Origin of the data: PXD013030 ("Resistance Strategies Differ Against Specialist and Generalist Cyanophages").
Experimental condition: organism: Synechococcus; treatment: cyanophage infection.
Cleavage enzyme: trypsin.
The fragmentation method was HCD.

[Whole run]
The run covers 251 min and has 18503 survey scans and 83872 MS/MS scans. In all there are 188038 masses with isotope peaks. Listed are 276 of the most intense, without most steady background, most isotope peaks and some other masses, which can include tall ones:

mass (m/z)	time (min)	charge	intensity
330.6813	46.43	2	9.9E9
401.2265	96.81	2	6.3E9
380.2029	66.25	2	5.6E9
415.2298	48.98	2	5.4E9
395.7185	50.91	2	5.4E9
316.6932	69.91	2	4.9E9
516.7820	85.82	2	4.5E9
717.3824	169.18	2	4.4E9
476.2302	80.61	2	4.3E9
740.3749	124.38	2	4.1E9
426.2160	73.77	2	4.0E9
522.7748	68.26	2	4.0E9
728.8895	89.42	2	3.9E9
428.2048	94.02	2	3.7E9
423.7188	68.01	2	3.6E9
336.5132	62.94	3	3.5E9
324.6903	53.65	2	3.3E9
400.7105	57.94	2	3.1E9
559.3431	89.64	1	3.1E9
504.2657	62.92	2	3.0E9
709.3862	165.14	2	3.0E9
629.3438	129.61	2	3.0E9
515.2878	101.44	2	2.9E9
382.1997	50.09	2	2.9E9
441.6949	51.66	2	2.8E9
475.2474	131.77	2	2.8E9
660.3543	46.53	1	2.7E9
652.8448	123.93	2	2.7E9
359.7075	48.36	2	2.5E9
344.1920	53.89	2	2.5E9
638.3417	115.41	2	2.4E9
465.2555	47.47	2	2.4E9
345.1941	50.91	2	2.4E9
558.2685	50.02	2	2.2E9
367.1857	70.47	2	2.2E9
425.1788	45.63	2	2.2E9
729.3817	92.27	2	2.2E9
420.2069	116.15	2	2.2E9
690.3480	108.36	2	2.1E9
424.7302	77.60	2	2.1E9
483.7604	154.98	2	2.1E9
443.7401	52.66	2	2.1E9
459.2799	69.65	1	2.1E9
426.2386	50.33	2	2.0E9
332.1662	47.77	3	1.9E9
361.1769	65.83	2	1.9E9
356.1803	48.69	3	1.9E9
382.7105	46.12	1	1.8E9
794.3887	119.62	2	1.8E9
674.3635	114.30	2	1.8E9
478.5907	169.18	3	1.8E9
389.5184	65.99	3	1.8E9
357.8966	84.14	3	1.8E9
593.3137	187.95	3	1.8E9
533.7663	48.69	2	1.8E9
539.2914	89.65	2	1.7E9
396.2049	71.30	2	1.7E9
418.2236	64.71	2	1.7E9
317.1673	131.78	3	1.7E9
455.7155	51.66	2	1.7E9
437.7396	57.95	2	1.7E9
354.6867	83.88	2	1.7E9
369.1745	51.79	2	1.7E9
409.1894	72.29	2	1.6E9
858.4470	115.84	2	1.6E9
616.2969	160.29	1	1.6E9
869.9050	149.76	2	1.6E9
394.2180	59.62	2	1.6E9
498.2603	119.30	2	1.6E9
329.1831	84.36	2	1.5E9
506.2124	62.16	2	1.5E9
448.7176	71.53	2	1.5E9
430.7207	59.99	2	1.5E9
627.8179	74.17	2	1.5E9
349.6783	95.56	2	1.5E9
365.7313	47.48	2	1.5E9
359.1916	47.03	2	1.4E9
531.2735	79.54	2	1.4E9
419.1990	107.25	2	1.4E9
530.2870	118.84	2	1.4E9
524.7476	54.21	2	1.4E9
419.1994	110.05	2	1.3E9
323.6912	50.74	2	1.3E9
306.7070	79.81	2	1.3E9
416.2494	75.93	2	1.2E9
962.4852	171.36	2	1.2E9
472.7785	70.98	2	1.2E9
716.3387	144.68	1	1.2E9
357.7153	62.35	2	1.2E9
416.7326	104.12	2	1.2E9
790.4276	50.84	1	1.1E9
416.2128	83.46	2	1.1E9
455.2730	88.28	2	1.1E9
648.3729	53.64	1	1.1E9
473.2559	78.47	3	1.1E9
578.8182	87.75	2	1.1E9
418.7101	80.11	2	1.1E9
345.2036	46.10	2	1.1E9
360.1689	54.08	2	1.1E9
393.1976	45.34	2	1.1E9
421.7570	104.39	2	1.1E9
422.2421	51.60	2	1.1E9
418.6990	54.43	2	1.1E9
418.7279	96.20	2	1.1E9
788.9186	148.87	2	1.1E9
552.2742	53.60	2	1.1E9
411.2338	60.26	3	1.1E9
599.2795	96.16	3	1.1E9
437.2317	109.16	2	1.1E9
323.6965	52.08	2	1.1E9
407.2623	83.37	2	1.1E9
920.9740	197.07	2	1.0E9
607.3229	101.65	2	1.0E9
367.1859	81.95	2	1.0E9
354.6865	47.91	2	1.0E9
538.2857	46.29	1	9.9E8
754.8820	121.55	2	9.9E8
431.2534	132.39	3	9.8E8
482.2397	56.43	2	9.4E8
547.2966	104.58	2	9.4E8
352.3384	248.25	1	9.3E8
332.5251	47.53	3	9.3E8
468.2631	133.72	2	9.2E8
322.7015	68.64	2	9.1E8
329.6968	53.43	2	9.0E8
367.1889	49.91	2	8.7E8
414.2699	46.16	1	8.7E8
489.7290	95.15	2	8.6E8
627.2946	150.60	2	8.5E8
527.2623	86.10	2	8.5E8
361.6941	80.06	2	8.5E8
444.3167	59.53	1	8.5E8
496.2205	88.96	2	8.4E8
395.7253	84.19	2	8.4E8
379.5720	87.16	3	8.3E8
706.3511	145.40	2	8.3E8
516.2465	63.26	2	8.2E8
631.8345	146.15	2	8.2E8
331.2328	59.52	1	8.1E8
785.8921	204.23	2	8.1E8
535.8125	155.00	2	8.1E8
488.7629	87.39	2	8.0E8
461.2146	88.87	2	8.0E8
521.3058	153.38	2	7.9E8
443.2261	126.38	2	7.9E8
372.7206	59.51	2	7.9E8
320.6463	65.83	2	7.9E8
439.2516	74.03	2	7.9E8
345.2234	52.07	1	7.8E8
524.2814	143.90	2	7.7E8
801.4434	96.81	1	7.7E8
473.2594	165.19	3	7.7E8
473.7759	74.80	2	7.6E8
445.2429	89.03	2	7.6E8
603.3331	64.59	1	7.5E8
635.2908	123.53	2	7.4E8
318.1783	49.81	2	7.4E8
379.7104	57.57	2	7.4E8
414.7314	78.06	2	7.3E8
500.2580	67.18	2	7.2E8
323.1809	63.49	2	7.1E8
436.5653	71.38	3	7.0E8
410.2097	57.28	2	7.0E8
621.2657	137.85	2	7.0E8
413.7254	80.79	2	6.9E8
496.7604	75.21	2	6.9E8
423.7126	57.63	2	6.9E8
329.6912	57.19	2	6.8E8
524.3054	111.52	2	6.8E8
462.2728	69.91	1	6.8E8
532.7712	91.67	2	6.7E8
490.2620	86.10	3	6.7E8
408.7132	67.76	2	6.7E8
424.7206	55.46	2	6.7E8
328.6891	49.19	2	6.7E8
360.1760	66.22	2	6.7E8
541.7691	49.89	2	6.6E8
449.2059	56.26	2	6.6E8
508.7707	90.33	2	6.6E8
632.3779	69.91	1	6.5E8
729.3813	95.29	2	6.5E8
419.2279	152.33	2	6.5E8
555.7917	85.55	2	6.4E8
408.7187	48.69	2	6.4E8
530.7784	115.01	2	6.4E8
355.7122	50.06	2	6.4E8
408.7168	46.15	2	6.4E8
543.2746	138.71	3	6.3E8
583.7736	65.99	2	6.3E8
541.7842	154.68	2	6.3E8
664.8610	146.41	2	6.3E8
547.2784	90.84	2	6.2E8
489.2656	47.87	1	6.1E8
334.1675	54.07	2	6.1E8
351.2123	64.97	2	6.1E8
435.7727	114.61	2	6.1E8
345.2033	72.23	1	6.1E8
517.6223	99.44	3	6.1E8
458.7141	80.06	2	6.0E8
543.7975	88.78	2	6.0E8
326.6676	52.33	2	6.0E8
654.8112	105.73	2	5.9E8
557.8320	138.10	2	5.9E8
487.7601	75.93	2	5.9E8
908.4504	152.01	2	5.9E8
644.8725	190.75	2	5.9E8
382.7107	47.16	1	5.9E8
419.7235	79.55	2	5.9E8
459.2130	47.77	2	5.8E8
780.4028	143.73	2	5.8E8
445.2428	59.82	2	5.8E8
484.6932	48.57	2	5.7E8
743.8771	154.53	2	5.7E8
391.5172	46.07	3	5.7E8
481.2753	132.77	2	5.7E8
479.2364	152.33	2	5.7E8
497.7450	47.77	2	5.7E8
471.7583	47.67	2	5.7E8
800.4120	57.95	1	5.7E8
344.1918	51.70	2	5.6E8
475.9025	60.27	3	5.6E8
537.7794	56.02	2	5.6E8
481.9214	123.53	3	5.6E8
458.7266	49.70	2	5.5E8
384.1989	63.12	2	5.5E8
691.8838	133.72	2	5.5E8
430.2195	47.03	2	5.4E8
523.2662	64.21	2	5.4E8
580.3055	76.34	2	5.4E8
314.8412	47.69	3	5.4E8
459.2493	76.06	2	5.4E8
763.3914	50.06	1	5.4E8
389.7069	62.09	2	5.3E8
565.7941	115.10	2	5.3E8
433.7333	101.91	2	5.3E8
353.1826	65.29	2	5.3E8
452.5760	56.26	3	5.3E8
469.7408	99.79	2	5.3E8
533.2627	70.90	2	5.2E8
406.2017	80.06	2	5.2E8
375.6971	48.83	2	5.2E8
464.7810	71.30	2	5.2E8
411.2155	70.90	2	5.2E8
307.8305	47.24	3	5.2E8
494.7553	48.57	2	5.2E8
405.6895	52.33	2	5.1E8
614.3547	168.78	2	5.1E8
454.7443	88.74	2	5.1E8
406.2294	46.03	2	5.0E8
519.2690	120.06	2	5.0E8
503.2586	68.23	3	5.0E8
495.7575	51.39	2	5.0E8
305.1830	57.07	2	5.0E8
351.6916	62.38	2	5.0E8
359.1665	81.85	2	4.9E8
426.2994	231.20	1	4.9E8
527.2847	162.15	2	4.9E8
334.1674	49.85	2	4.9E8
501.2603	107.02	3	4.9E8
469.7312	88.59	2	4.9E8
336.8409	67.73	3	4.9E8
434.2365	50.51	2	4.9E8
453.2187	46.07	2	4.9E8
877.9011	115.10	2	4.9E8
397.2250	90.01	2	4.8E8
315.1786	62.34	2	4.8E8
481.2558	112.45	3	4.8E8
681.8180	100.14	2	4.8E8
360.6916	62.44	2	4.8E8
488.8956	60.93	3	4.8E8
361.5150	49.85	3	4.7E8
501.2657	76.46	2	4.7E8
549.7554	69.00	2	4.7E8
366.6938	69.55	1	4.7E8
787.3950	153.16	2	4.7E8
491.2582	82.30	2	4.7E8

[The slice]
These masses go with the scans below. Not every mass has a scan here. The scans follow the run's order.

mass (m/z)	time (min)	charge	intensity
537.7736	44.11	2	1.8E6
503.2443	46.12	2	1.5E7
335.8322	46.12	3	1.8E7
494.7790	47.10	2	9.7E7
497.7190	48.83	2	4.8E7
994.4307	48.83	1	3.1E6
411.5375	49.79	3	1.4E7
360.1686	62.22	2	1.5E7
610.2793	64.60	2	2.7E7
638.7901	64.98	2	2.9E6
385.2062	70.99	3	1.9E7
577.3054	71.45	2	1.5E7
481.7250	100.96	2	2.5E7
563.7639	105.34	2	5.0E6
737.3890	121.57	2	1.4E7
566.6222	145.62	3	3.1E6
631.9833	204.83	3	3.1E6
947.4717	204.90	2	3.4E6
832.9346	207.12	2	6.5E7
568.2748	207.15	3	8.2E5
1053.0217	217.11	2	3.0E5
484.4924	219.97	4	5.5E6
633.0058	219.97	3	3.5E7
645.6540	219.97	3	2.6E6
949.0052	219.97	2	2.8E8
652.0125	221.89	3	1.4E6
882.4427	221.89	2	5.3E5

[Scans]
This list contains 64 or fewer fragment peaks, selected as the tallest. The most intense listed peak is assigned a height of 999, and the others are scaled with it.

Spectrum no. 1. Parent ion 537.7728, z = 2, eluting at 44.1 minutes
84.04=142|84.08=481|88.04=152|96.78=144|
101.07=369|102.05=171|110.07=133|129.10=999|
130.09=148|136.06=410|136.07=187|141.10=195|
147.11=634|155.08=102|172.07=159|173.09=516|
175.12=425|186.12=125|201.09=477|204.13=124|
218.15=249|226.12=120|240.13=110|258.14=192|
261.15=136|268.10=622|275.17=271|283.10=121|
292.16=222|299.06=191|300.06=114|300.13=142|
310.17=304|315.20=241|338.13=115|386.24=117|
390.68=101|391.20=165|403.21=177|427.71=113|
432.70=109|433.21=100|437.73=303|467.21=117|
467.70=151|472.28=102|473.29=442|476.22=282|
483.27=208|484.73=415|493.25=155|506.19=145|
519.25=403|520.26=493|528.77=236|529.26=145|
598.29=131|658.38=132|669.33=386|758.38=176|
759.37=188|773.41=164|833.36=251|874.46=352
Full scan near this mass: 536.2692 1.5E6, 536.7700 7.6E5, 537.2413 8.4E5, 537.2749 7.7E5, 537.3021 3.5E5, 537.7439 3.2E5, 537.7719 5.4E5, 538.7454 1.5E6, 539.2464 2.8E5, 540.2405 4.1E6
Interpreted peaks: 84.04 (imm E-H2O), 84.08 (imm K-NH3), 88.04 (imm D), 102.05 (imm E), 129.10 (y1-H2O), 130.09 (y1-NH3), 147.11 (y1), 173.09 (a2), 201.09 (b2), 218.15 (y2), 240.13 (internal APA), 315.20 (y3), 386.24 (y4), 437.73 (y8(2+)), 493.25 (y9-H2O(2+)), 528.77 (parent-H2O(2+)), 529.26 (parent-NH3(2+)), 658.38 (y6), 773.41 (y7), 874.46 (y8)
Best candidate: AETDSK[Carbamidomethyl]APAK
Certainty: favoured, 70%
Next best: nothing close

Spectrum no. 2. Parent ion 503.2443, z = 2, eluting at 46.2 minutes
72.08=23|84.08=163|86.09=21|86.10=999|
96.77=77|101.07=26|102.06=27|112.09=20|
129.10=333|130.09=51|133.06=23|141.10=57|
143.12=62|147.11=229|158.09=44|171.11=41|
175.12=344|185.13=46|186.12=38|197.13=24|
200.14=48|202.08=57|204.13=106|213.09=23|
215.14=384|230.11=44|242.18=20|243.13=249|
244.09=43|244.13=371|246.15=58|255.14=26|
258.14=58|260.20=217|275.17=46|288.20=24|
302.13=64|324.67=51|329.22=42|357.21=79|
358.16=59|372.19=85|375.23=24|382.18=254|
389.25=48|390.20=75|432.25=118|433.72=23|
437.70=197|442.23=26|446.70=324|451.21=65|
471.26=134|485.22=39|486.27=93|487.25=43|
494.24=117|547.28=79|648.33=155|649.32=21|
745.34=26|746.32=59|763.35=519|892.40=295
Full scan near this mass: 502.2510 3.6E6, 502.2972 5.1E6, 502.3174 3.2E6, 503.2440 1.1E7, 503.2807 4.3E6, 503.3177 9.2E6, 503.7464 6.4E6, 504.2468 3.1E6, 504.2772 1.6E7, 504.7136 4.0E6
Interpreted peaks: 84.08 (imm K-NH3), 86.10 (imm L/I), 102.06 (imm E), 112.09 (imm R-NH3), 158.09 (y1-NH3), 175.12 (y1), 215.14 (a2), 243.13 (b2), 244.13 (internal DK), 258.14 (internal KE), 324.67 (y5(2+)), 358.16 (b3), 382.18 (y6(2+)), 432.25 (y3), 437.70 (y7-H2O(2+)), 446.70 (y7(2+)), 494.24 (parent-H2O(2+)), 547.28 (y4), 648.33 (y5), 745.34 (y6-H2O), 746.32 (y6-NH3), 763.35 (y6), 892.40 (y7)
Best candidate: IEDTDKER
Certainty: secure, 99%
Next best: nothing close

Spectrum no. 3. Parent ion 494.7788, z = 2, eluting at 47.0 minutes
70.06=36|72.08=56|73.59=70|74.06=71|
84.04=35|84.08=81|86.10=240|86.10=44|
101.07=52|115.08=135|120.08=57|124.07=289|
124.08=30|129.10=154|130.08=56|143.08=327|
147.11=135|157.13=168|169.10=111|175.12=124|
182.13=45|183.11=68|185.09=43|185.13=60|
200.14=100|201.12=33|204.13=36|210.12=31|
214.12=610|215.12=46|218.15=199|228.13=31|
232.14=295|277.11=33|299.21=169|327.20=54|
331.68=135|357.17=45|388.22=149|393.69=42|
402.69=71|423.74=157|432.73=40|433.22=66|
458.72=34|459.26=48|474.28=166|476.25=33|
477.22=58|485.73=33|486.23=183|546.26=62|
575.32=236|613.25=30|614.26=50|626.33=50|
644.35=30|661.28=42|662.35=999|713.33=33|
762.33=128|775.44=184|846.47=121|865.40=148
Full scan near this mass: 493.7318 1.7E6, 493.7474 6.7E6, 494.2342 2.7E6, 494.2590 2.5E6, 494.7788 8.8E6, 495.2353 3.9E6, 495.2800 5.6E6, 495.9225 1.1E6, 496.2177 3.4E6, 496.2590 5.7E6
Interpreted peaks: 74.06 (imm T), 86.10 (imm L/I), 115.08 (a2), 143.08 (b2), 157.13 (internal AI-CO), 175.12 (y1), 183.11 (internal IS-H2O), 185.13 (internal AI), 201.12 (internal IS), 214.12 (b3), 232.14 (y2), 299.21 (a4), 327.20 (b4), 331.68 (y6(2+)), 388.22 (y7(2+)), 423.74 (y8(2+)), 474.28 (y4), 575.32 (y5), 644.35 (y6-H2O), 662.35 (y6), 775.44 (y7), 846.47 (y8)
Best candidate: AAAISTGK[Carbamidomethyl]GR
Certainty: favoured, 75%
Next best: nothing close

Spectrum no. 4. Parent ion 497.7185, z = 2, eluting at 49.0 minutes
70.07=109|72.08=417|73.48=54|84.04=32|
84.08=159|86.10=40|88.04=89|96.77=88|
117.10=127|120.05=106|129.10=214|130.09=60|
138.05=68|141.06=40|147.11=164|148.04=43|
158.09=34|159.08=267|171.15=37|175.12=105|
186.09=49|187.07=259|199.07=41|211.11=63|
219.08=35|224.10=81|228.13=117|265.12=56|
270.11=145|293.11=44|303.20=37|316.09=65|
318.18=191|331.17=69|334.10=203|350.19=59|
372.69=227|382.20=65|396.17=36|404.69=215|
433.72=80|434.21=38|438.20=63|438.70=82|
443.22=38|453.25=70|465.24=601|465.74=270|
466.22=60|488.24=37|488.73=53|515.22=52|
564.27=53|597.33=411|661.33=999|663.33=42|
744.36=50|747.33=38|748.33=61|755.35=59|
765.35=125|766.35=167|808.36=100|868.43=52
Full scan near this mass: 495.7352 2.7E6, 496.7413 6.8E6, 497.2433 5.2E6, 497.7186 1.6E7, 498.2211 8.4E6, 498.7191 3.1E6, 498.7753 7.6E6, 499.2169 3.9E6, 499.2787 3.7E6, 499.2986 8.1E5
Interpreted peaks: 70.07 (imm P), 72.08 (imm V), 84.08 (imm K-NH3), 88.04 (a1), 129.10 (y1-H2O), 130.09 (y1-NH3), 147.11 (y1), 159.08 (a2), 187.07 (b2), 270.11 (b3-CH4SO), 303.20 (y3), 316.09 (b3-H2O), 331.17 (y6(2+)), 334.10 (b3), 372.69 (y7-CH4SO(2+)), 396.17 (y7-NH3(2+)), 404.69 (y7(2+)), 564.27 (y5), 597.33 (y6-CH4SO), 661.33 (y6), 808.36 (y7)
Best candidate: DAM[Oxidation]PNM[Oxidation]GVK
Certainty: secure, 99%
Next best: nothing close

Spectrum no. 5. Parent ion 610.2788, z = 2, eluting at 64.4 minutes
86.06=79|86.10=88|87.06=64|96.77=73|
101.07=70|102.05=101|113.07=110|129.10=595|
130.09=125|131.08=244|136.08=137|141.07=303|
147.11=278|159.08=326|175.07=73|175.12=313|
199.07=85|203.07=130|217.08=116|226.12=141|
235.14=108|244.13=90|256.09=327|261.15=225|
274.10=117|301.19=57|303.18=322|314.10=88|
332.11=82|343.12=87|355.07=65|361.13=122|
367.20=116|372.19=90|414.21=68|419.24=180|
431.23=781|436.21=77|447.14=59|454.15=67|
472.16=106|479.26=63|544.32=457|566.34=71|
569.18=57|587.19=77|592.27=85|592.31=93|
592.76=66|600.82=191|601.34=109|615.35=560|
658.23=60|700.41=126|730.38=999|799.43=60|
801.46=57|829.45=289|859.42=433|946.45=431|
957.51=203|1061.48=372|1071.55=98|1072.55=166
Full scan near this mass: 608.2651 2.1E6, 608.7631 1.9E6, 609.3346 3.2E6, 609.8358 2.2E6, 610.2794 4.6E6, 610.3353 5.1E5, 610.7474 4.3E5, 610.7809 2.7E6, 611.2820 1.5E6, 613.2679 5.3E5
Interpreted peaks: 86.10 (imm L/I), 101.07 (imm Q), 102.05 (imm E), 131.08 (a2), 141.07 (b2-H2O), 159.08 (b2), 175.07 (internal DS-CO), 175.12 (y1), 199.07 (internal TD-H2O), 203.07 (internal DS), 217.08 (internal TD), 256.09 (b3-H2O), 274.10 (b3), 303.18 (y2), 314.10 (internal DSE-H2O), 332.11 (internal DSE), 343.12 (b4-H2O), 361.13 (b4), 414.21 (y3-NH3), 431.23 (y3), 447.14 (internal DSED), 472.16 (b5-H2O), 544.32 (y4), 587.19 (b6-H2O), 615.35 (y5), 658.23 (b7-H2O), 730.38 (y6), 859.42 (y7), 946.45 (y8), 1061.48 (y9)
Best candidate: GTDSEDAIQQR
Certainty: secure, 99%
Next best: nothing close

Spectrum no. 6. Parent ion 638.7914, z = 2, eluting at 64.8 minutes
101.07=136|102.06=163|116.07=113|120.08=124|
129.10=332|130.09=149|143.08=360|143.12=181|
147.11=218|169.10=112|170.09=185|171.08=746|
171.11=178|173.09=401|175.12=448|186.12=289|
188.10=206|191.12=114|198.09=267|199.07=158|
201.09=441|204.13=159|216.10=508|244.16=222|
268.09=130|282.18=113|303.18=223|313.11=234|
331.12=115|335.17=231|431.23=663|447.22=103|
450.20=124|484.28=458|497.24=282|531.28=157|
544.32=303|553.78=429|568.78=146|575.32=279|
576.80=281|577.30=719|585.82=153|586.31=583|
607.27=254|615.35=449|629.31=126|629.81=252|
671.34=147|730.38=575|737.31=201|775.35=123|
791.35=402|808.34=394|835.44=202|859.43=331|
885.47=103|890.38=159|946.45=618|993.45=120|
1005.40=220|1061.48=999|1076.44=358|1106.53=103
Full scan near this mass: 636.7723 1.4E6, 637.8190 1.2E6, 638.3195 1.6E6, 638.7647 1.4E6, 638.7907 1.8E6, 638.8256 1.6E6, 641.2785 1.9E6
Relative to scan 5, the neutral mass is about 57.03 Da heavier. Recurring here: scan 5's y2, y3, y4, y5, y6, y7, y8 and y9. Moved by the same mass: that scan's b2 to 216.10, b3 to 331.12.
Interpreted peaks: 101.07 (imm Q), 102.06 (imm E), 175.12 (y1), 188.10 (a2), 198.09 (b2-H2O), 216.10 (b2), 303.18 (y2), 313.11 (b3-H2O), 331.12 (b3), 431.23 (y3), 544.32 (y4), 615.35 (y5), 730.38 (y6), 859.43 (y7), 946.45 (y8), 1061.48 (y9)
Best candidate: [Carbamidomethyl]-GTDSEDAIQQR
Certainty: favoured, 65%
Next best: nothing close

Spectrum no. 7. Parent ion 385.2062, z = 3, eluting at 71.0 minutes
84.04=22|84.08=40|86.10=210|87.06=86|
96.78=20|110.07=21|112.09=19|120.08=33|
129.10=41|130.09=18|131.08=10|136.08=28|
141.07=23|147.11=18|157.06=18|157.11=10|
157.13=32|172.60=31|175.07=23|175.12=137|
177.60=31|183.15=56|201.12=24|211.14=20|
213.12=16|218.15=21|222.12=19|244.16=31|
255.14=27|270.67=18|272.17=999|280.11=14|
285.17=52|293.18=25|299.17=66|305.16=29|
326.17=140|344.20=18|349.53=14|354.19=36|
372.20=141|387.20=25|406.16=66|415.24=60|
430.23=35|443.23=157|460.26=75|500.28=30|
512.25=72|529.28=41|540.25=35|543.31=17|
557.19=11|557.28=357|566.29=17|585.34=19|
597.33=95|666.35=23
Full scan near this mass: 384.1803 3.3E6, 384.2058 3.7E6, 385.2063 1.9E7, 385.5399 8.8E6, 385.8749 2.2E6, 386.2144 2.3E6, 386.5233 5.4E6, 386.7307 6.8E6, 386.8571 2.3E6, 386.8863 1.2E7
Interpreted peaks: 84.04 (imm Q-NH3), 86.10 (imm L/I), 87.06 (imm N), 112.09 (imm R-NH3), 157.11 (y1-H2O), 175.12 (y1), 177.60 (b3-H2O(2+)), 183.15 (internal PL-CO), 211.14 (internal PL), 213.12 (b4-H2O(2+)), 222.12 (b4(2+)), 255.14 (y2-NH3), 272.17 (y2), 285.17 (b2), 299.17 (y5(2+)), 326.17 (internal PLD), 344.20 (a3), 354.19 (b3-H2O), 372.20 (b3), 387.20 (y3), 415.24 (a4), 443.23 (b4), 500.28 (y4), 529.28 (a5), 540.25 (b5-NH3), 557.28 (b5), 597.33 (y5)
Best candidate: RQSANPLDPR
Certainty: secure, 99%
Next best: nothing close

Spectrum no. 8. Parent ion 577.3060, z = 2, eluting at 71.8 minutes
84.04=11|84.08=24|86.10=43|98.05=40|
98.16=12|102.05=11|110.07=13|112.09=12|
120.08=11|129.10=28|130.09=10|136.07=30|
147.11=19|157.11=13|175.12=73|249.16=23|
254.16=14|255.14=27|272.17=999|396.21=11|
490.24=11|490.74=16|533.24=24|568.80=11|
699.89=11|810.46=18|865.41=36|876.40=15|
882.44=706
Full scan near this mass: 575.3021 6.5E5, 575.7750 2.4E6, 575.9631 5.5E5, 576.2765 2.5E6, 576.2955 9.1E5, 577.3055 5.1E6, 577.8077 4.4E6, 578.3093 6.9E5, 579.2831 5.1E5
Interpreted peaks: 84.04 (imm Q-NH3), 86.10 (imm L/I), 112.09 (imm R-NH3), 157.11 (y1-H2O), 175.12 (y1), 254.16 (y2-H2O), 255.14 (y2-NH3), 272.17 (y2), 490.74 (y9-NH3(2+)), 568.80 (parent-NH3(2+)), 865.41 (b8-NH3), 882.44 (b8)
Best candidate: RQSANPLDPR
Certainty: uncertain, 60%
Next best: nothing close

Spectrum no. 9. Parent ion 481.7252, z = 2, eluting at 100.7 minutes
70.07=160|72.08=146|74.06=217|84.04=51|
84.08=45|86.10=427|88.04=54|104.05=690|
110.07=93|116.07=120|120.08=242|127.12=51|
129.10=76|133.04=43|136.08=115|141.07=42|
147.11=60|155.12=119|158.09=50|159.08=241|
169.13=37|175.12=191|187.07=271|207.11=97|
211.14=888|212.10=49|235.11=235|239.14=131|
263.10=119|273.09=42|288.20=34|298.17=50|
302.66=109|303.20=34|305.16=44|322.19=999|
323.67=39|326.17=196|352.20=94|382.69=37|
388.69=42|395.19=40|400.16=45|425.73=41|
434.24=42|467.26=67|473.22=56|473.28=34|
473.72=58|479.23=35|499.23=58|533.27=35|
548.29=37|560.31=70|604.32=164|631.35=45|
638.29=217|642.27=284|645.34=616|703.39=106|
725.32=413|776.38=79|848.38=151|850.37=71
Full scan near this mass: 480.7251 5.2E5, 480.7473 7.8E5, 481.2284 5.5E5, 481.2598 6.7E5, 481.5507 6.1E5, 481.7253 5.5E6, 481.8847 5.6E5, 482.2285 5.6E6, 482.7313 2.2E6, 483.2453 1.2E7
Against scan 4, this peptide measures about 31.99 Da lighter. Recurring here: that scan's b2, y1 and y3. Shifted by that mass, divided by the ion's charge: that scan's y7 to 776.38, y7(2+) to 388.69.
Interpreted peaks: 70.07 (imm P), 72.08 (imm V), 84.08 (imm K-NH3), 88.04 (a1), 104.05 (imm M), 129.10 (y1-H2O), 147.11 (y1), 159.08 (a2), 187.07 (b2), 303.20 (y3), 388.69 (y7(2+)), 400.16 (internal PNMG), 434.24 (y4), 499.23 (internal PNMGV), 548.29 (y5), 645.34 (y6), 776.38 (y7)
Best candidate: DAMPNMGVK
Certainty: secure, 99%
Next best: nothing close

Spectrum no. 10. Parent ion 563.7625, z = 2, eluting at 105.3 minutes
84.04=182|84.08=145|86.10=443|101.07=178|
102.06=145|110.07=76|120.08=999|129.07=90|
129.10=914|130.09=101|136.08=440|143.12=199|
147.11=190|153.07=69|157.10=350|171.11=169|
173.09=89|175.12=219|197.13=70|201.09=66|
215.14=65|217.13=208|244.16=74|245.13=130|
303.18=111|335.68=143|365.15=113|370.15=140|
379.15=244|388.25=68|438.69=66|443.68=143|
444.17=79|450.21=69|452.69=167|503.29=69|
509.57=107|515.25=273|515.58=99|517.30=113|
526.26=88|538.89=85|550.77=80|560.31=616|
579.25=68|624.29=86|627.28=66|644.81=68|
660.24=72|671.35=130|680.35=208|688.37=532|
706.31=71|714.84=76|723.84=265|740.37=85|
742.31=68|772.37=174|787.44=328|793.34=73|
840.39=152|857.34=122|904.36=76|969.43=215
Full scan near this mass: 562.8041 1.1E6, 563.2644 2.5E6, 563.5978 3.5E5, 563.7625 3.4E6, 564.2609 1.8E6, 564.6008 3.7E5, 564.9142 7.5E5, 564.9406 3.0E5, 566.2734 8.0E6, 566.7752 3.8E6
Interpreted peaks: 84.04 (imm E-H2O), 86.10 (imm L/I), 102.06 (imm E), 136.08 (imm Y), 143.12 (a2), 171.11 (b2), 175.12 (y1), 450.21 (y4), 579.25 (y5), 742.31 (y6), 793.34 (y7-CH4SO), 857.34 (y7)
Best candidate: GLVDYEGAM[Oxidation]R
Certainty: secure, 99%
Next best: nothing close

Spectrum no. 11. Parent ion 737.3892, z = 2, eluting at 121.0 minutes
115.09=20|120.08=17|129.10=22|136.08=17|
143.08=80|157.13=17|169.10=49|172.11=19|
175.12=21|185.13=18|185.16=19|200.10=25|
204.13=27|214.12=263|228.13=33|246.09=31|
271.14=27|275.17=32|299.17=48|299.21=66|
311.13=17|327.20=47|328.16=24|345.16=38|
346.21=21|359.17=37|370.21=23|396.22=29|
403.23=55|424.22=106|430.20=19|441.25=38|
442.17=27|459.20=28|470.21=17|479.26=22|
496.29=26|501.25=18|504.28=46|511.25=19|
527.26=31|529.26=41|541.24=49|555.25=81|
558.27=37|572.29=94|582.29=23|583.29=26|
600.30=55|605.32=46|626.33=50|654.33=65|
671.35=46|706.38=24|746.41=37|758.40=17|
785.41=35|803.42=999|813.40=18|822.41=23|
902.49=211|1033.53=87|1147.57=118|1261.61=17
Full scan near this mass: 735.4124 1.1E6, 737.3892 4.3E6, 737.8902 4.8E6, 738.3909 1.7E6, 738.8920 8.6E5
Interpreted peaks: -
Best candidate: none found

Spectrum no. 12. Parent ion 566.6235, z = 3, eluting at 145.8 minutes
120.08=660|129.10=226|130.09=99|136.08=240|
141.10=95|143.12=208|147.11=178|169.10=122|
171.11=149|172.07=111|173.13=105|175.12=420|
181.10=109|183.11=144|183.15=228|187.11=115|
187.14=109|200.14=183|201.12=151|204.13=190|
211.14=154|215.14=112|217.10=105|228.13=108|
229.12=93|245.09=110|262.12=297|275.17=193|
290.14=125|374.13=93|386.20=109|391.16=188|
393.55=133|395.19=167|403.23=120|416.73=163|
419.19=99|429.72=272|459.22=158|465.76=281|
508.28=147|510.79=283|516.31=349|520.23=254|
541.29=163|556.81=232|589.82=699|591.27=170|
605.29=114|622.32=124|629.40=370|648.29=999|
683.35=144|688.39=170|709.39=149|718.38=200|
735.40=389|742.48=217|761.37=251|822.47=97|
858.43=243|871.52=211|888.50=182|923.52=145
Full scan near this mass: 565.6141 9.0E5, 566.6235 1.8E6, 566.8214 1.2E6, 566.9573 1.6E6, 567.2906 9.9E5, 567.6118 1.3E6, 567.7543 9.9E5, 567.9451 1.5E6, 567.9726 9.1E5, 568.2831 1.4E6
Interpreted peaks: -
Best candidate: unknown

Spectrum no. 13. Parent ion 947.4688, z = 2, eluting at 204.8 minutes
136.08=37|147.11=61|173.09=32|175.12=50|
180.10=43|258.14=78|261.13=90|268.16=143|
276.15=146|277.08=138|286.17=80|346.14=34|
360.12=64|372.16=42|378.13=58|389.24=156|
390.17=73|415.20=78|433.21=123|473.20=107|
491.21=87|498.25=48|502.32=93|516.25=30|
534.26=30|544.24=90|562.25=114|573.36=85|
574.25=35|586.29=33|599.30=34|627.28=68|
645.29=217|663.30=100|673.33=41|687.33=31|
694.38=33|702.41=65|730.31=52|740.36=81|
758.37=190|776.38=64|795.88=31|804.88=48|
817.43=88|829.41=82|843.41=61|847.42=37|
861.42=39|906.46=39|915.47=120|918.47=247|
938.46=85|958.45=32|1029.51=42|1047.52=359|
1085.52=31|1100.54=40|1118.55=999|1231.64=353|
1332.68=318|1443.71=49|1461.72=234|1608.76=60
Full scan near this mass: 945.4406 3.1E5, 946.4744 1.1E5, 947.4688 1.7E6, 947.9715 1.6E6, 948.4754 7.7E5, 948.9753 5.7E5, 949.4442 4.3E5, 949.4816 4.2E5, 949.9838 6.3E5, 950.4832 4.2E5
Interpreted peaks: 147.11 (y1), 173.09 (b2), 258.14 (y2-H2O), 261.13 (internal LM[Oxidation]), 268.16 (b3-H2O), 276.15 (y2), 277.08 (internal M[Oxidation]E), 286.17 (b3), 360.12 (internal M[Oxidation]ET-H2O), 372.16 (internal LM[Oxidation]E-H2O), 378.13 (internal M[Oxidation]ET), 389.24 (y3), 390.17 (internal LM[Oxidation]E), 415.20 (b4-H2O), 433.21 (b4), 491.21 (internal TLM[Oxidation]E), 498.25 (b5-CH4SO), 502.32 (y4), 534.26 (a5), 544.24 (b5-H2O), 562.25 (b5), 573.36 (y5), 599.30 (b6-CH4SO), 645.29 (b6-H2O), 663.30 (b6), 702.41 (y6), 758.37 (b7-H2O), 776.38 (b7), 795.88 (y14-H2O(2+)), 804.88 (y14(2+)), 817.43 (y7), 829.41 (b8-H2O), 847.42 (b8), 861.42 (y15(2+)), 915.47 (parent-CH4SO(2+)), 918.47 (y8), 938.46 (parent-H2O(2+)), 958.45 (b9-H2O), 1029.51 (y9-H2O), 1047.52 (y9), 1100.54 (y10-H2O), 1118.55 (y10), 1231.64 (y11), 1332.68 (y12), 1443.71 (y13-H2O), 1461.72 (y13), 1608.76 (y14)
Best candidate: ATLM[Oxidation]ETIAETDEALIEK
Certainty: secure, 99%
Next best: nothing close

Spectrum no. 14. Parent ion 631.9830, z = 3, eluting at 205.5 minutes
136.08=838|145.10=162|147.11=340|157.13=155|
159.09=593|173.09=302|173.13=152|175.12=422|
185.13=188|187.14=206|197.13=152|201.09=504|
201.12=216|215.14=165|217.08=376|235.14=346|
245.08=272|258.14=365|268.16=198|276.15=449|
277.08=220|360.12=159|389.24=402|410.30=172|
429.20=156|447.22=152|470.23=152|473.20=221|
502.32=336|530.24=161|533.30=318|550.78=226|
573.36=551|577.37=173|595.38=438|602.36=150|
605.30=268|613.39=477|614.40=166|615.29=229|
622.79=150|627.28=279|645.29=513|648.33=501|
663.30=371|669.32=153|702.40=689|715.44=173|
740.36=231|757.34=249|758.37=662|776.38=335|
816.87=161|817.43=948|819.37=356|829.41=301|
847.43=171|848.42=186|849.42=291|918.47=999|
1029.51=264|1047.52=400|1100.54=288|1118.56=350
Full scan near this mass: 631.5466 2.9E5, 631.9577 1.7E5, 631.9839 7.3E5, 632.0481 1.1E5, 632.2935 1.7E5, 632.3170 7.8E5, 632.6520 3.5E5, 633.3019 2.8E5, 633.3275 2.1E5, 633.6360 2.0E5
Same neutral mass as scan 13, in a different charge state. Shared peaks include that scan's y3, y4, y5, y6, y7, y8, y9 and y10.
Interpreted peaks: 145.10 (a2), 147.11 (y1), 157.13 (internal IA-CO), 173.09 (b2), 185.13 (internal IA), 187.14 (internal TL-CO), 197.13 (internal TL-H2O), 201.09 (internal AE), 215.14 (internal TL), 217.08 (internal TD), 245.08 (internal DE), 258.14 (y2-H2O), 268.16 (b3-H2O), 276.15 (y2), 277.08 (internal M[Oxidation]E), 389.24 (y3), 429.20 (internal DEAL), 502.32 (y4), 550.78 (y10-H2O(2+)), 573.36 (y5), 645.29 (b6-H2O), 663.30 (b6), 702.40 (y6), 758.37 (b7-H2O), 776.38 (b7), 817.43 (y7), 829.41 (b8-H2O), 847.43 (b8), 848.42 (b8+i), 918.47 (y8), 1029.51 (y9-H2O), 1047.52 (y9), 1100.54 (y10-H2O), 1118.56 (y10)
Best candidate: ATLM[Oxidation]ETIAETDEALIEK
Certainty: secure, 99%
Next best: nothing close

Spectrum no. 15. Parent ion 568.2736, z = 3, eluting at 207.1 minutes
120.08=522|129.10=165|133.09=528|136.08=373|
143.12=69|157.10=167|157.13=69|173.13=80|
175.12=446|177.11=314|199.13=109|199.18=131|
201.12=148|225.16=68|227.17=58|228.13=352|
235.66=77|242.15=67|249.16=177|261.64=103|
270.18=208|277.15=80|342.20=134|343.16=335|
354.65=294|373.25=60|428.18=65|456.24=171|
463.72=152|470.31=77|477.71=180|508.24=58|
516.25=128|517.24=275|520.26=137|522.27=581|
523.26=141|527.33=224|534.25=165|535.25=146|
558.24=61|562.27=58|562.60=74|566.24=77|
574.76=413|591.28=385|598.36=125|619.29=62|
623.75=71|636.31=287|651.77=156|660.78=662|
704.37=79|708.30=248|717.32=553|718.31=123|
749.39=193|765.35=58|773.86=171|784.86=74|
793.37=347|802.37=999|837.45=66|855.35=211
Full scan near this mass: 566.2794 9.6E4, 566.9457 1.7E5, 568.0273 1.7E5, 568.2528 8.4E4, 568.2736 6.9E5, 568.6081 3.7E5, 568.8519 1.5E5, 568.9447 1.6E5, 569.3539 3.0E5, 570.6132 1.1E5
Interpreted peaks: 120.08 (imm F), 129.10 (a2), 136.08 (imm Y), 157.10 (b2), 175.12 (y1), 199.18 (internal LL-CO), 227.17 (internal LL), 228.13 (internal LN), 261.64 (y4(2+)), 270.18 (b3), 516.25 (y13(3+)), 522.27 (y4), 535.25 (y14(3+)), 562.27 (parent-H2O(3+)), 562.60 (parent-NH3(3+)), 566.24 (y9-NH3(2+)), 574.76 (y9(2+)), 619.29 (y5-NH3), 623.75 (y10-NH3(2+)), 636.31 (y5), 651.77 (y11-H2O(2+)), 660.78 (y11(2+)), 717.32 (y12(2+)), 749.39 (y6), 765.35 (y13-NH3(2+)), 773.86 (y13(2+)), 793.37 (y14-H2O(2+)), 802.37 (y14(2+)), 855.35 (b8)
Best candidate: VGLLGDDFVLNPSYR + a calcium ion in place of two protons (+37.947 Da) (site open)
Certainty: probable, 90%
Next best: nothing close

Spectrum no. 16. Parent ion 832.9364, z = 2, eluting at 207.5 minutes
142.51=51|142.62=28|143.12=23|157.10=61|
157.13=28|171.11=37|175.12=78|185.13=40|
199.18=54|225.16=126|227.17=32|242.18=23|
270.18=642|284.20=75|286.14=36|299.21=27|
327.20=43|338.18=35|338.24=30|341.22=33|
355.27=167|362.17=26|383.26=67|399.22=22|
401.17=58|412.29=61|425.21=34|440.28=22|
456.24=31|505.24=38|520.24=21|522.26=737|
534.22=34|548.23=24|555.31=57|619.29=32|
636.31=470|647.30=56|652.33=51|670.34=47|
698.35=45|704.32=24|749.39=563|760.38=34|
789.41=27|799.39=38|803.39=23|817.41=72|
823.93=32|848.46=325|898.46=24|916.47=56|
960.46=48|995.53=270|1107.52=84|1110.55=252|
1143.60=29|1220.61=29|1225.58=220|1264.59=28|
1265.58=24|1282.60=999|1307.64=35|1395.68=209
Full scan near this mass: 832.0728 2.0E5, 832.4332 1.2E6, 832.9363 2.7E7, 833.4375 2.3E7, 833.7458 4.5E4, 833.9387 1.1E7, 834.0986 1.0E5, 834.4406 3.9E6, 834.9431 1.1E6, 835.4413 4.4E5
Against scan 15, the neutral mass is about 37.94 Da lighter. Shared peaks include scan 15's b2, b3, y1, y4, y5 and y6. Shifted by that mass, divided by the ion's charge: that scan's b8 to 817.41, y12(2+) to 698.35.
Interpreted peaks: 143.12 (internal GL-CO), 157.10 (b2), 171.11 (internal GL), 175.12 (y1), 199.18 (internal LL-CO), 227.17 (internal LL), 242.18 (a3), 270.18 (b3), 284.20 (internal GLL), 286.14 (internal LGD), 327.20 (internal VLN), 338.18 (y2), 341.22 (internal GLLG), 355.27 (a4), 362.17 (internal DFV), 383.26 (b4), 399.22 (internal LLGD), 401.17 (internal LGDD), 412.29 (a5), 425.21 (y3), 440.28 (b5), 505.24 (y4-NH3), 522.26 (y4), 555.31 (b6), 636.31 (y5), 652.33 (b7-H2O), 670.34 (b7), 698.35 (y12(2+)), 749.39 (y6), 789.41 (a8), 799.39 (b8-H2O), 817.41 (b8), 823.93 (parent-H2O(2+)), 848.46 (y7), 898.46 (b9-H2O), 916.47 (b9), 995.53 (y8), 1110.55 (y9), 1143.60 (b11), 1225.58 (y10), 1264.59 (y11-H2O), 1265.58 (y11-NH3), 1282.60 (y11), 1395.68 (y12)
Best candidate: VGLLGDDFVLNPSYR
Certainty: secure, 99%
Next best: nothing close

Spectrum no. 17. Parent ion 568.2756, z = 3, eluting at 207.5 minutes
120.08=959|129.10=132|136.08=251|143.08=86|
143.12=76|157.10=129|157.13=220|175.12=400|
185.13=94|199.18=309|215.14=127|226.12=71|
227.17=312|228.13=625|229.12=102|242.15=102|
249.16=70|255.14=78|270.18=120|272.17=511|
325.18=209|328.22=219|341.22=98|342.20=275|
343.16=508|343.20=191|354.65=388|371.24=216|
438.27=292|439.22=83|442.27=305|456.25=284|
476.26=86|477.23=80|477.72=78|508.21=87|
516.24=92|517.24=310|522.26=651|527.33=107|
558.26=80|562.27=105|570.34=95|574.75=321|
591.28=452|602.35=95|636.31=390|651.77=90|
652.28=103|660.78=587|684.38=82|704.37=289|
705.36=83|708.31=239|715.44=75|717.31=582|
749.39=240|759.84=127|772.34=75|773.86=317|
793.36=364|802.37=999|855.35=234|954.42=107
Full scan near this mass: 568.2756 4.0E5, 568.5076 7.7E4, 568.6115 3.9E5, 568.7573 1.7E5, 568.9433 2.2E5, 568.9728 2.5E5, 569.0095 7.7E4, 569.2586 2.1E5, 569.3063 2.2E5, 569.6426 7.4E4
Relative to scan 16, this peptide measures about 37.95 Da heavier. Shared peaks include that scan's b2, b3, y1, y4, y5 and y6. Shifted by that mass, divided by the ion's charge: scan 16's b8 to 855.35, b9 to 954.42, y12(2+) to 717.31.
Interpreted peaks: 120.08 (imm F), 129.10 (a2), 136.08 (imm Y), 157.10 (b2), 175.12 (y1), 199.18 (internal LL-CO), 227.17 (internal LL), 228.13 (internal LN), 270.18 (b3), 325.18 (internal LNP), 341.22 (internal GLLG), 522.26 (y4), 562.27 (parent-H2O(3+)), 574.75 (y9(2+)), 636.31 (y5), 651.77 (y11-H2O(2+)), 652.28 (y11-NH3(2+)), 660.78 (y11(2+)), 708.31 (b7), 717.31 (y12(2+)), 749.39 (y6), 773.86 (y13(2+)), 793.36 (y14-H2O(2+)), 802.37 (y14(2+)), 855.35 (b8), 954.42 (b9)
Best candidate: VGLLGDDFVLNPSYR, carrying a potassium ion in place of a proton (+37.956 Da) at an undetermined site
Certainty: probable, 90%
Next best: nothing close

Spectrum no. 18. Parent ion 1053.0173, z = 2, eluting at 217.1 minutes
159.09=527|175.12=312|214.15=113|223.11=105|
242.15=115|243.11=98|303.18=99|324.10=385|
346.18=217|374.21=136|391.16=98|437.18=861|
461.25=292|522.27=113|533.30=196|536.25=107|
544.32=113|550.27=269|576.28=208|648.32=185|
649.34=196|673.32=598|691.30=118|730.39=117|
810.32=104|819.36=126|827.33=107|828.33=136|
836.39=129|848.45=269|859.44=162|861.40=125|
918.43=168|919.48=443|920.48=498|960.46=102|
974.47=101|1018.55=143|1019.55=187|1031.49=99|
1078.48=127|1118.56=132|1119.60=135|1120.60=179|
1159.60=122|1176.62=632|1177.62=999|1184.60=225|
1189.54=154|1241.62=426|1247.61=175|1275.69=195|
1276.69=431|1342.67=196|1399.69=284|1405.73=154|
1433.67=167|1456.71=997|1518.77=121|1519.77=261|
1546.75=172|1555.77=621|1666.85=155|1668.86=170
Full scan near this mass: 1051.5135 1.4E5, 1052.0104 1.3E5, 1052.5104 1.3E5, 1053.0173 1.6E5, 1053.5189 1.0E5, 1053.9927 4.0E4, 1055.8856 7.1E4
Interpreted peaks: 159.09 (imm W), 175.12 (y1), 242.15 (internal GIA), 303.18 (y3), 324.10 (b2), 374.21 (y4), 437.18 (b3), 522.27 (a4), 544.32 (y6), 550.27 (b4), 649.34 (b5), 730.39 (y7), 859.44 (y8), 974.47 (y9), 1184.60 (y11), 1241.62 (y12), 1342.67 (y13), 1399.69 (y14), 1456.71 (y15), 1555.77 (y16), 1668.86 (y17)
Best candidate: YC[Carbamidomethyl]LIVGGTGPLDEWGIAGAR
Certainty: probable, 90%
Next best: nothing close

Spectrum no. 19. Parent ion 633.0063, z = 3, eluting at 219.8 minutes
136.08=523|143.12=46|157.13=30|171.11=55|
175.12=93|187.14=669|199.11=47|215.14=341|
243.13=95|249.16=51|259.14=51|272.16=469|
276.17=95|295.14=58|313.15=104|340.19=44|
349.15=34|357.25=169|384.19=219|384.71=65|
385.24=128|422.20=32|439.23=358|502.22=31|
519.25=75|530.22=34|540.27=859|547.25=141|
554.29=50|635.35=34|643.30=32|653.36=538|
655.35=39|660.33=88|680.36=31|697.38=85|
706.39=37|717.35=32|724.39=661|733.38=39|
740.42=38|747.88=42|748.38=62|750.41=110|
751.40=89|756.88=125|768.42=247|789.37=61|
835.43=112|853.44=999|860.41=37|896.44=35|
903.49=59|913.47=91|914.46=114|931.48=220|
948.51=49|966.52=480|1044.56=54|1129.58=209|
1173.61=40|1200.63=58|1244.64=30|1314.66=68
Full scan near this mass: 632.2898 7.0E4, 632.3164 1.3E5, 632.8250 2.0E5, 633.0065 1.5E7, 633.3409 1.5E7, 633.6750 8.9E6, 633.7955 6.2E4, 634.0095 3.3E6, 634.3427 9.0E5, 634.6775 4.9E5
Interpreted peaks: 136.08 (imm Y), 143.12 (internal LG-CO), 171.11 (internal LG), 175.12 (y1), 187.14 (a2), 199.11 (internal PT), 215.14 (b2), 243.13 (internal IE), 259.14 (y2-NH3), 272.16 (b3), 276.17 (y2), 295.14 (internal PTN-H2O), 313.15 (internal PTN), 349.15 (internal NAY), 357.25 (a4), 384.19 (internal PTNA), 385.24 (b4), 422.20 (y3-NH3), 439.23 (y3), 540.27 (y4), 547.25 (internal PTNAY), 635.35 (y5-H2O), 653.36 (y5), 660.33 (internal PTNAYI), 680.36 (b7-NH3), 697.38 (b7), 706.39 (y6-H2O), 724.39 (y6), 740.42 (a8), 747.88 (y13-H2O(2+)), 748.38 (y13-NH3(2+)), 750.41 (b8-H2O), 756.88 (y13(2+)), 768.42 (b8), 835.43 (y7-H2O), 853.44 (y7), 903.49 (a9), 913.47 (b9-H2O), 914.46 (b9-NH3), 931.48 (b9), 948.51 (y8-H2O), 966.52 (y8), 1044.56 (b10), 1129.58 (y9), 1173.61 (b11), 1200.63 (y10), 1244.64 (b12), 1314.66 (y11)
Best candidate: TLGLPTNAYIEALTYTR
Certainty: secure, 99%
Next best: nothing close

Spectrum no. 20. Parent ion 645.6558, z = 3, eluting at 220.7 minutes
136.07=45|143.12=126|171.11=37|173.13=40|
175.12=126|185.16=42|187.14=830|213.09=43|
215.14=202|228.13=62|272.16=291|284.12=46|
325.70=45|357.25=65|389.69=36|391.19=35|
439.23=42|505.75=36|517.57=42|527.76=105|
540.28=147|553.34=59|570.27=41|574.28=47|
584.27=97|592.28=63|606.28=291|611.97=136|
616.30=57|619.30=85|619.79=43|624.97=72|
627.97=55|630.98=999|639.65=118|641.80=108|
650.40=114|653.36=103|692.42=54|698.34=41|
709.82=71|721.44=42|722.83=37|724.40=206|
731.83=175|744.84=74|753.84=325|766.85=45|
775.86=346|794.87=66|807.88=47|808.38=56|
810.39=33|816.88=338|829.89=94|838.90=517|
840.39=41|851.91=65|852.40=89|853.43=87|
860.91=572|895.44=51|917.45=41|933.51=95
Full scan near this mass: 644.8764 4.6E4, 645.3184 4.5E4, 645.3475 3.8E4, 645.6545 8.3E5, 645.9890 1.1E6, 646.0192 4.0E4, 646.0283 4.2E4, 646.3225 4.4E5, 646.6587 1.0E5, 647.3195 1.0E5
Compared with scan 19, this peptide measures about 37.95 Da heavier. Shared peaks include that scan's b2, b3, y1, y3, y4, y5 and y6. Shifted by that mass, divided by the ion's charge: scan 19's y13(2+) to 775.86.
Interpreted peaks: 136.07 (imm Y), 175.12 (y1), 187.14 (a2), 215.14 (b2), 272.16 (b3), 439.23 (y3), 540.28 (y4), 574.28 (y15(3+)), 584.27 (y9(2+)), 611.97 (y16(3+)), 619.79 (y10(2+)), 639.65 (parent-H2O(3+)), 653.36 (y5), 724.40 (y6), 766.85 (y13-H2O(2+)), 775.86 (y13(2+)), 851.91 (y15-H2O(2+)), 852.40 (y15-NH3(2+)), 860.91 (y15(2+)), 917.45 (y16(2+))
Best candidate: TLGLPTNAYIEALTYTR plus a potassium ion in place of a proton (+37.956 Da), site not determined
Certainty: probable, 90%
Next best: nothing close

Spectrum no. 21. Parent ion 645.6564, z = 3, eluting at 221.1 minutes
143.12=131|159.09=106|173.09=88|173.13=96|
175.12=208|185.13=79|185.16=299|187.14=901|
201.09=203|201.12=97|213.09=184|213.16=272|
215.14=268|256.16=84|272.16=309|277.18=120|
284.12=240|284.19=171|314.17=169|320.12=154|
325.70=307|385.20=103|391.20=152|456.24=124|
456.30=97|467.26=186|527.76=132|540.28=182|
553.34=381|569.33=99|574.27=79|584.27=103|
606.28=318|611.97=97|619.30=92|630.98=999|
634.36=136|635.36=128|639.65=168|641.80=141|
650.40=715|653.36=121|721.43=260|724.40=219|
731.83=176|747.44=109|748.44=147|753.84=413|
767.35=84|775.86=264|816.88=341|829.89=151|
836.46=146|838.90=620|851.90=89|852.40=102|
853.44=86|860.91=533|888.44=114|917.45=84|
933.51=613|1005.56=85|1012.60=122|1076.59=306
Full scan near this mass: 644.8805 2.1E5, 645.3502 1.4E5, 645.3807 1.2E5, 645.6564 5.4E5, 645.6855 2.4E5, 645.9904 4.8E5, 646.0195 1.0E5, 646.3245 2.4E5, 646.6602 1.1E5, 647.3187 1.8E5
The same precursor as scan 20 and at about the same time. Recurring here: that scan's y4, y5, y6, y9(2+), y13(2+), y15(2+), y16(2+) and y16(3+).
Interpreted peaks: 175.12 (y1), 187.14 (a2), 215.14 (b2), 272.16 (b3), 284.19 (internal LGL), 540.28 (y4), 584.27 (y9(2+)), 611.97 (y16(3+)), 635.36 (y5-H2O), 639.65 (parent-H2O(3+)), 653.36 (y5), 724.40 (y6), 767.35 (y13-NH3(2+)), 775.86 (y13(2+)), 851.90 (y15-H2O(2+)), 852.40 (y15-NH3(2+)), 860.91 (y15(2+)), 917.45 (y16(2+))
Best candidate: TLGLPTNAYIEALTYTR, carrying a potassium ion in place of a proton (+37.956 Da) at an undetermined site
Certainty: probable, 90%
Next best: nothing close

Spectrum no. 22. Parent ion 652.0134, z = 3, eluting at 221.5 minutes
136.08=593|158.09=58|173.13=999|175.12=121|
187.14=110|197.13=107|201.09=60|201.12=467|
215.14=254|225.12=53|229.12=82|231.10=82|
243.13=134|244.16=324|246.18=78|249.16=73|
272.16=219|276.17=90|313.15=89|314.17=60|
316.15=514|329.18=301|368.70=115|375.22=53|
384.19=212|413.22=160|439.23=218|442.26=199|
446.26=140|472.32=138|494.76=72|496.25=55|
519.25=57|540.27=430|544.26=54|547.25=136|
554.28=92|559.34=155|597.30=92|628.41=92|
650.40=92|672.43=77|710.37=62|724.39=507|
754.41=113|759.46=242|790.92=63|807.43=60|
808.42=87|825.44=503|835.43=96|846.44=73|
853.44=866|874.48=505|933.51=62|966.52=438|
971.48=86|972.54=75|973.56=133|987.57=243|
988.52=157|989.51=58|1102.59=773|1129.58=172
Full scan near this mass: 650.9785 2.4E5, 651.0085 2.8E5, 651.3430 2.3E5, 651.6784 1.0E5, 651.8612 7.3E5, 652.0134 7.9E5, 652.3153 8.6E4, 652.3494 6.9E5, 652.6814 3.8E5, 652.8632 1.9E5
Interpreted peaks: -
Best candidate: no reliable match

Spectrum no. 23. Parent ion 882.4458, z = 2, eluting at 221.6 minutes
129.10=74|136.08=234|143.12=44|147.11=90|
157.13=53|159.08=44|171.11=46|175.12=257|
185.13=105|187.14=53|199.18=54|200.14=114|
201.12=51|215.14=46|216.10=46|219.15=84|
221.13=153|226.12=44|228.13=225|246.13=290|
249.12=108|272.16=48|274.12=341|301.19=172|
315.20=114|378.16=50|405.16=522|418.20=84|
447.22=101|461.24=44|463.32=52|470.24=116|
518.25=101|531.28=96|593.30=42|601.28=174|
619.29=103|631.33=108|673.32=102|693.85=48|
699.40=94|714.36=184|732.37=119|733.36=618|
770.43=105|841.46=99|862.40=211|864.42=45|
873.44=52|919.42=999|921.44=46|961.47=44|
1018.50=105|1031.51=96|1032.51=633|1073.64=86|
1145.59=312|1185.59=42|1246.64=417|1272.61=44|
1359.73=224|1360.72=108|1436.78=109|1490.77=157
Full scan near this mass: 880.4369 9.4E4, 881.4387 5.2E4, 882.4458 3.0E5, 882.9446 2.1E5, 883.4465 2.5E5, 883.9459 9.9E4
Interpreted peaks: 143.12 (internal LG-CO), 171.11 (internal LG), 175.12 (y1), 187.14 (internal LT-CO), 215.14 (internal LT), 246.13 (a2), 274.12 (b2), 405.16 (b3), 518.25 (b4), 601.28 (b5-H2O), 619.29 (b5), 714.36 (b6-H2O), 732.37 (b6), 733.36 (y6), 862.40 (y7), 873.44 (parent-H2O(2+)), 919.42 (y8), 1032.51 (y9), 1145.59 (y10), 1246.64 (y11), 1359.73 (y12), 1490.77 (y13)
Best candidate: C[Carbamidomethyl]LMLTLLGEPEQGFR
Certainty: secure, 99%
Next best: nothing close

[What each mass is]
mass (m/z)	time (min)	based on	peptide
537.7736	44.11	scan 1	AETDSK[Carbamidomethyl]APAK (uncertain)
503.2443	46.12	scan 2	IEDTDKER
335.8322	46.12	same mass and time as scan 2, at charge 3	IEDTDKER
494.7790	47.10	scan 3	AAAISTGK[Carbamidomethyl]GR (uncertain)
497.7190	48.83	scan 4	DAM[Oxidation]PNM[Oxidation]GVK
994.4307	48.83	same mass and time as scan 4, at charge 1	DAM[Oxidation]PNM[Oxidation]GVK
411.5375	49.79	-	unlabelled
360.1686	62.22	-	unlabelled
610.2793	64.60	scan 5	GTDSEDAIQQR
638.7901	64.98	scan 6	[Carbamidomethyl]-GTDSEDAIQQR (uncertain)
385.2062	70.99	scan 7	RQSANPLDPR
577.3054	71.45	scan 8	RQSANPLDPR (uncertain)
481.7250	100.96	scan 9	DAMPNMGVK
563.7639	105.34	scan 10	GLVDYEGAM[Oxidation]R
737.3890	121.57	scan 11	unlabelled
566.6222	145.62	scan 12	unlabelled
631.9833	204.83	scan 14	ATLM[Oxidation]ETIAETDEALIEK
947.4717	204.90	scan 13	ATLM[Oxidation]ETIAETDEALIEK
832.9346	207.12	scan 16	VGLLGDDFVLNPSYR
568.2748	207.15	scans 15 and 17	VGLLGDDFVLNPSYR with a potassium ion in place of a proton (+37.956 Da) (unlocalised)
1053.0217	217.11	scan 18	YC[Carbamidomethyl]LIVGGTGPLDEWGIAGAR
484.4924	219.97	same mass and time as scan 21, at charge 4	TLGLPTNAYIEALTYTR and a potassium ion in place of a proton (+37.956 Da), position not fixed by the fragments
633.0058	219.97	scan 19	TLGLPTNAYIEALTYTR
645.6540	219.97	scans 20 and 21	TLGLPTNAYIEALTYTR plus a potassium ion in place of a proton (+37.956 Da), site not determined
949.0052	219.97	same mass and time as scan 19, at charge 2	TLGLPTNAYIEALTYTR
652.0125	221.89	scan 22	unlabelled
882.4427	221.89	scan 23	C[Carbamidomethyl]LMLTLLGEPEQGFR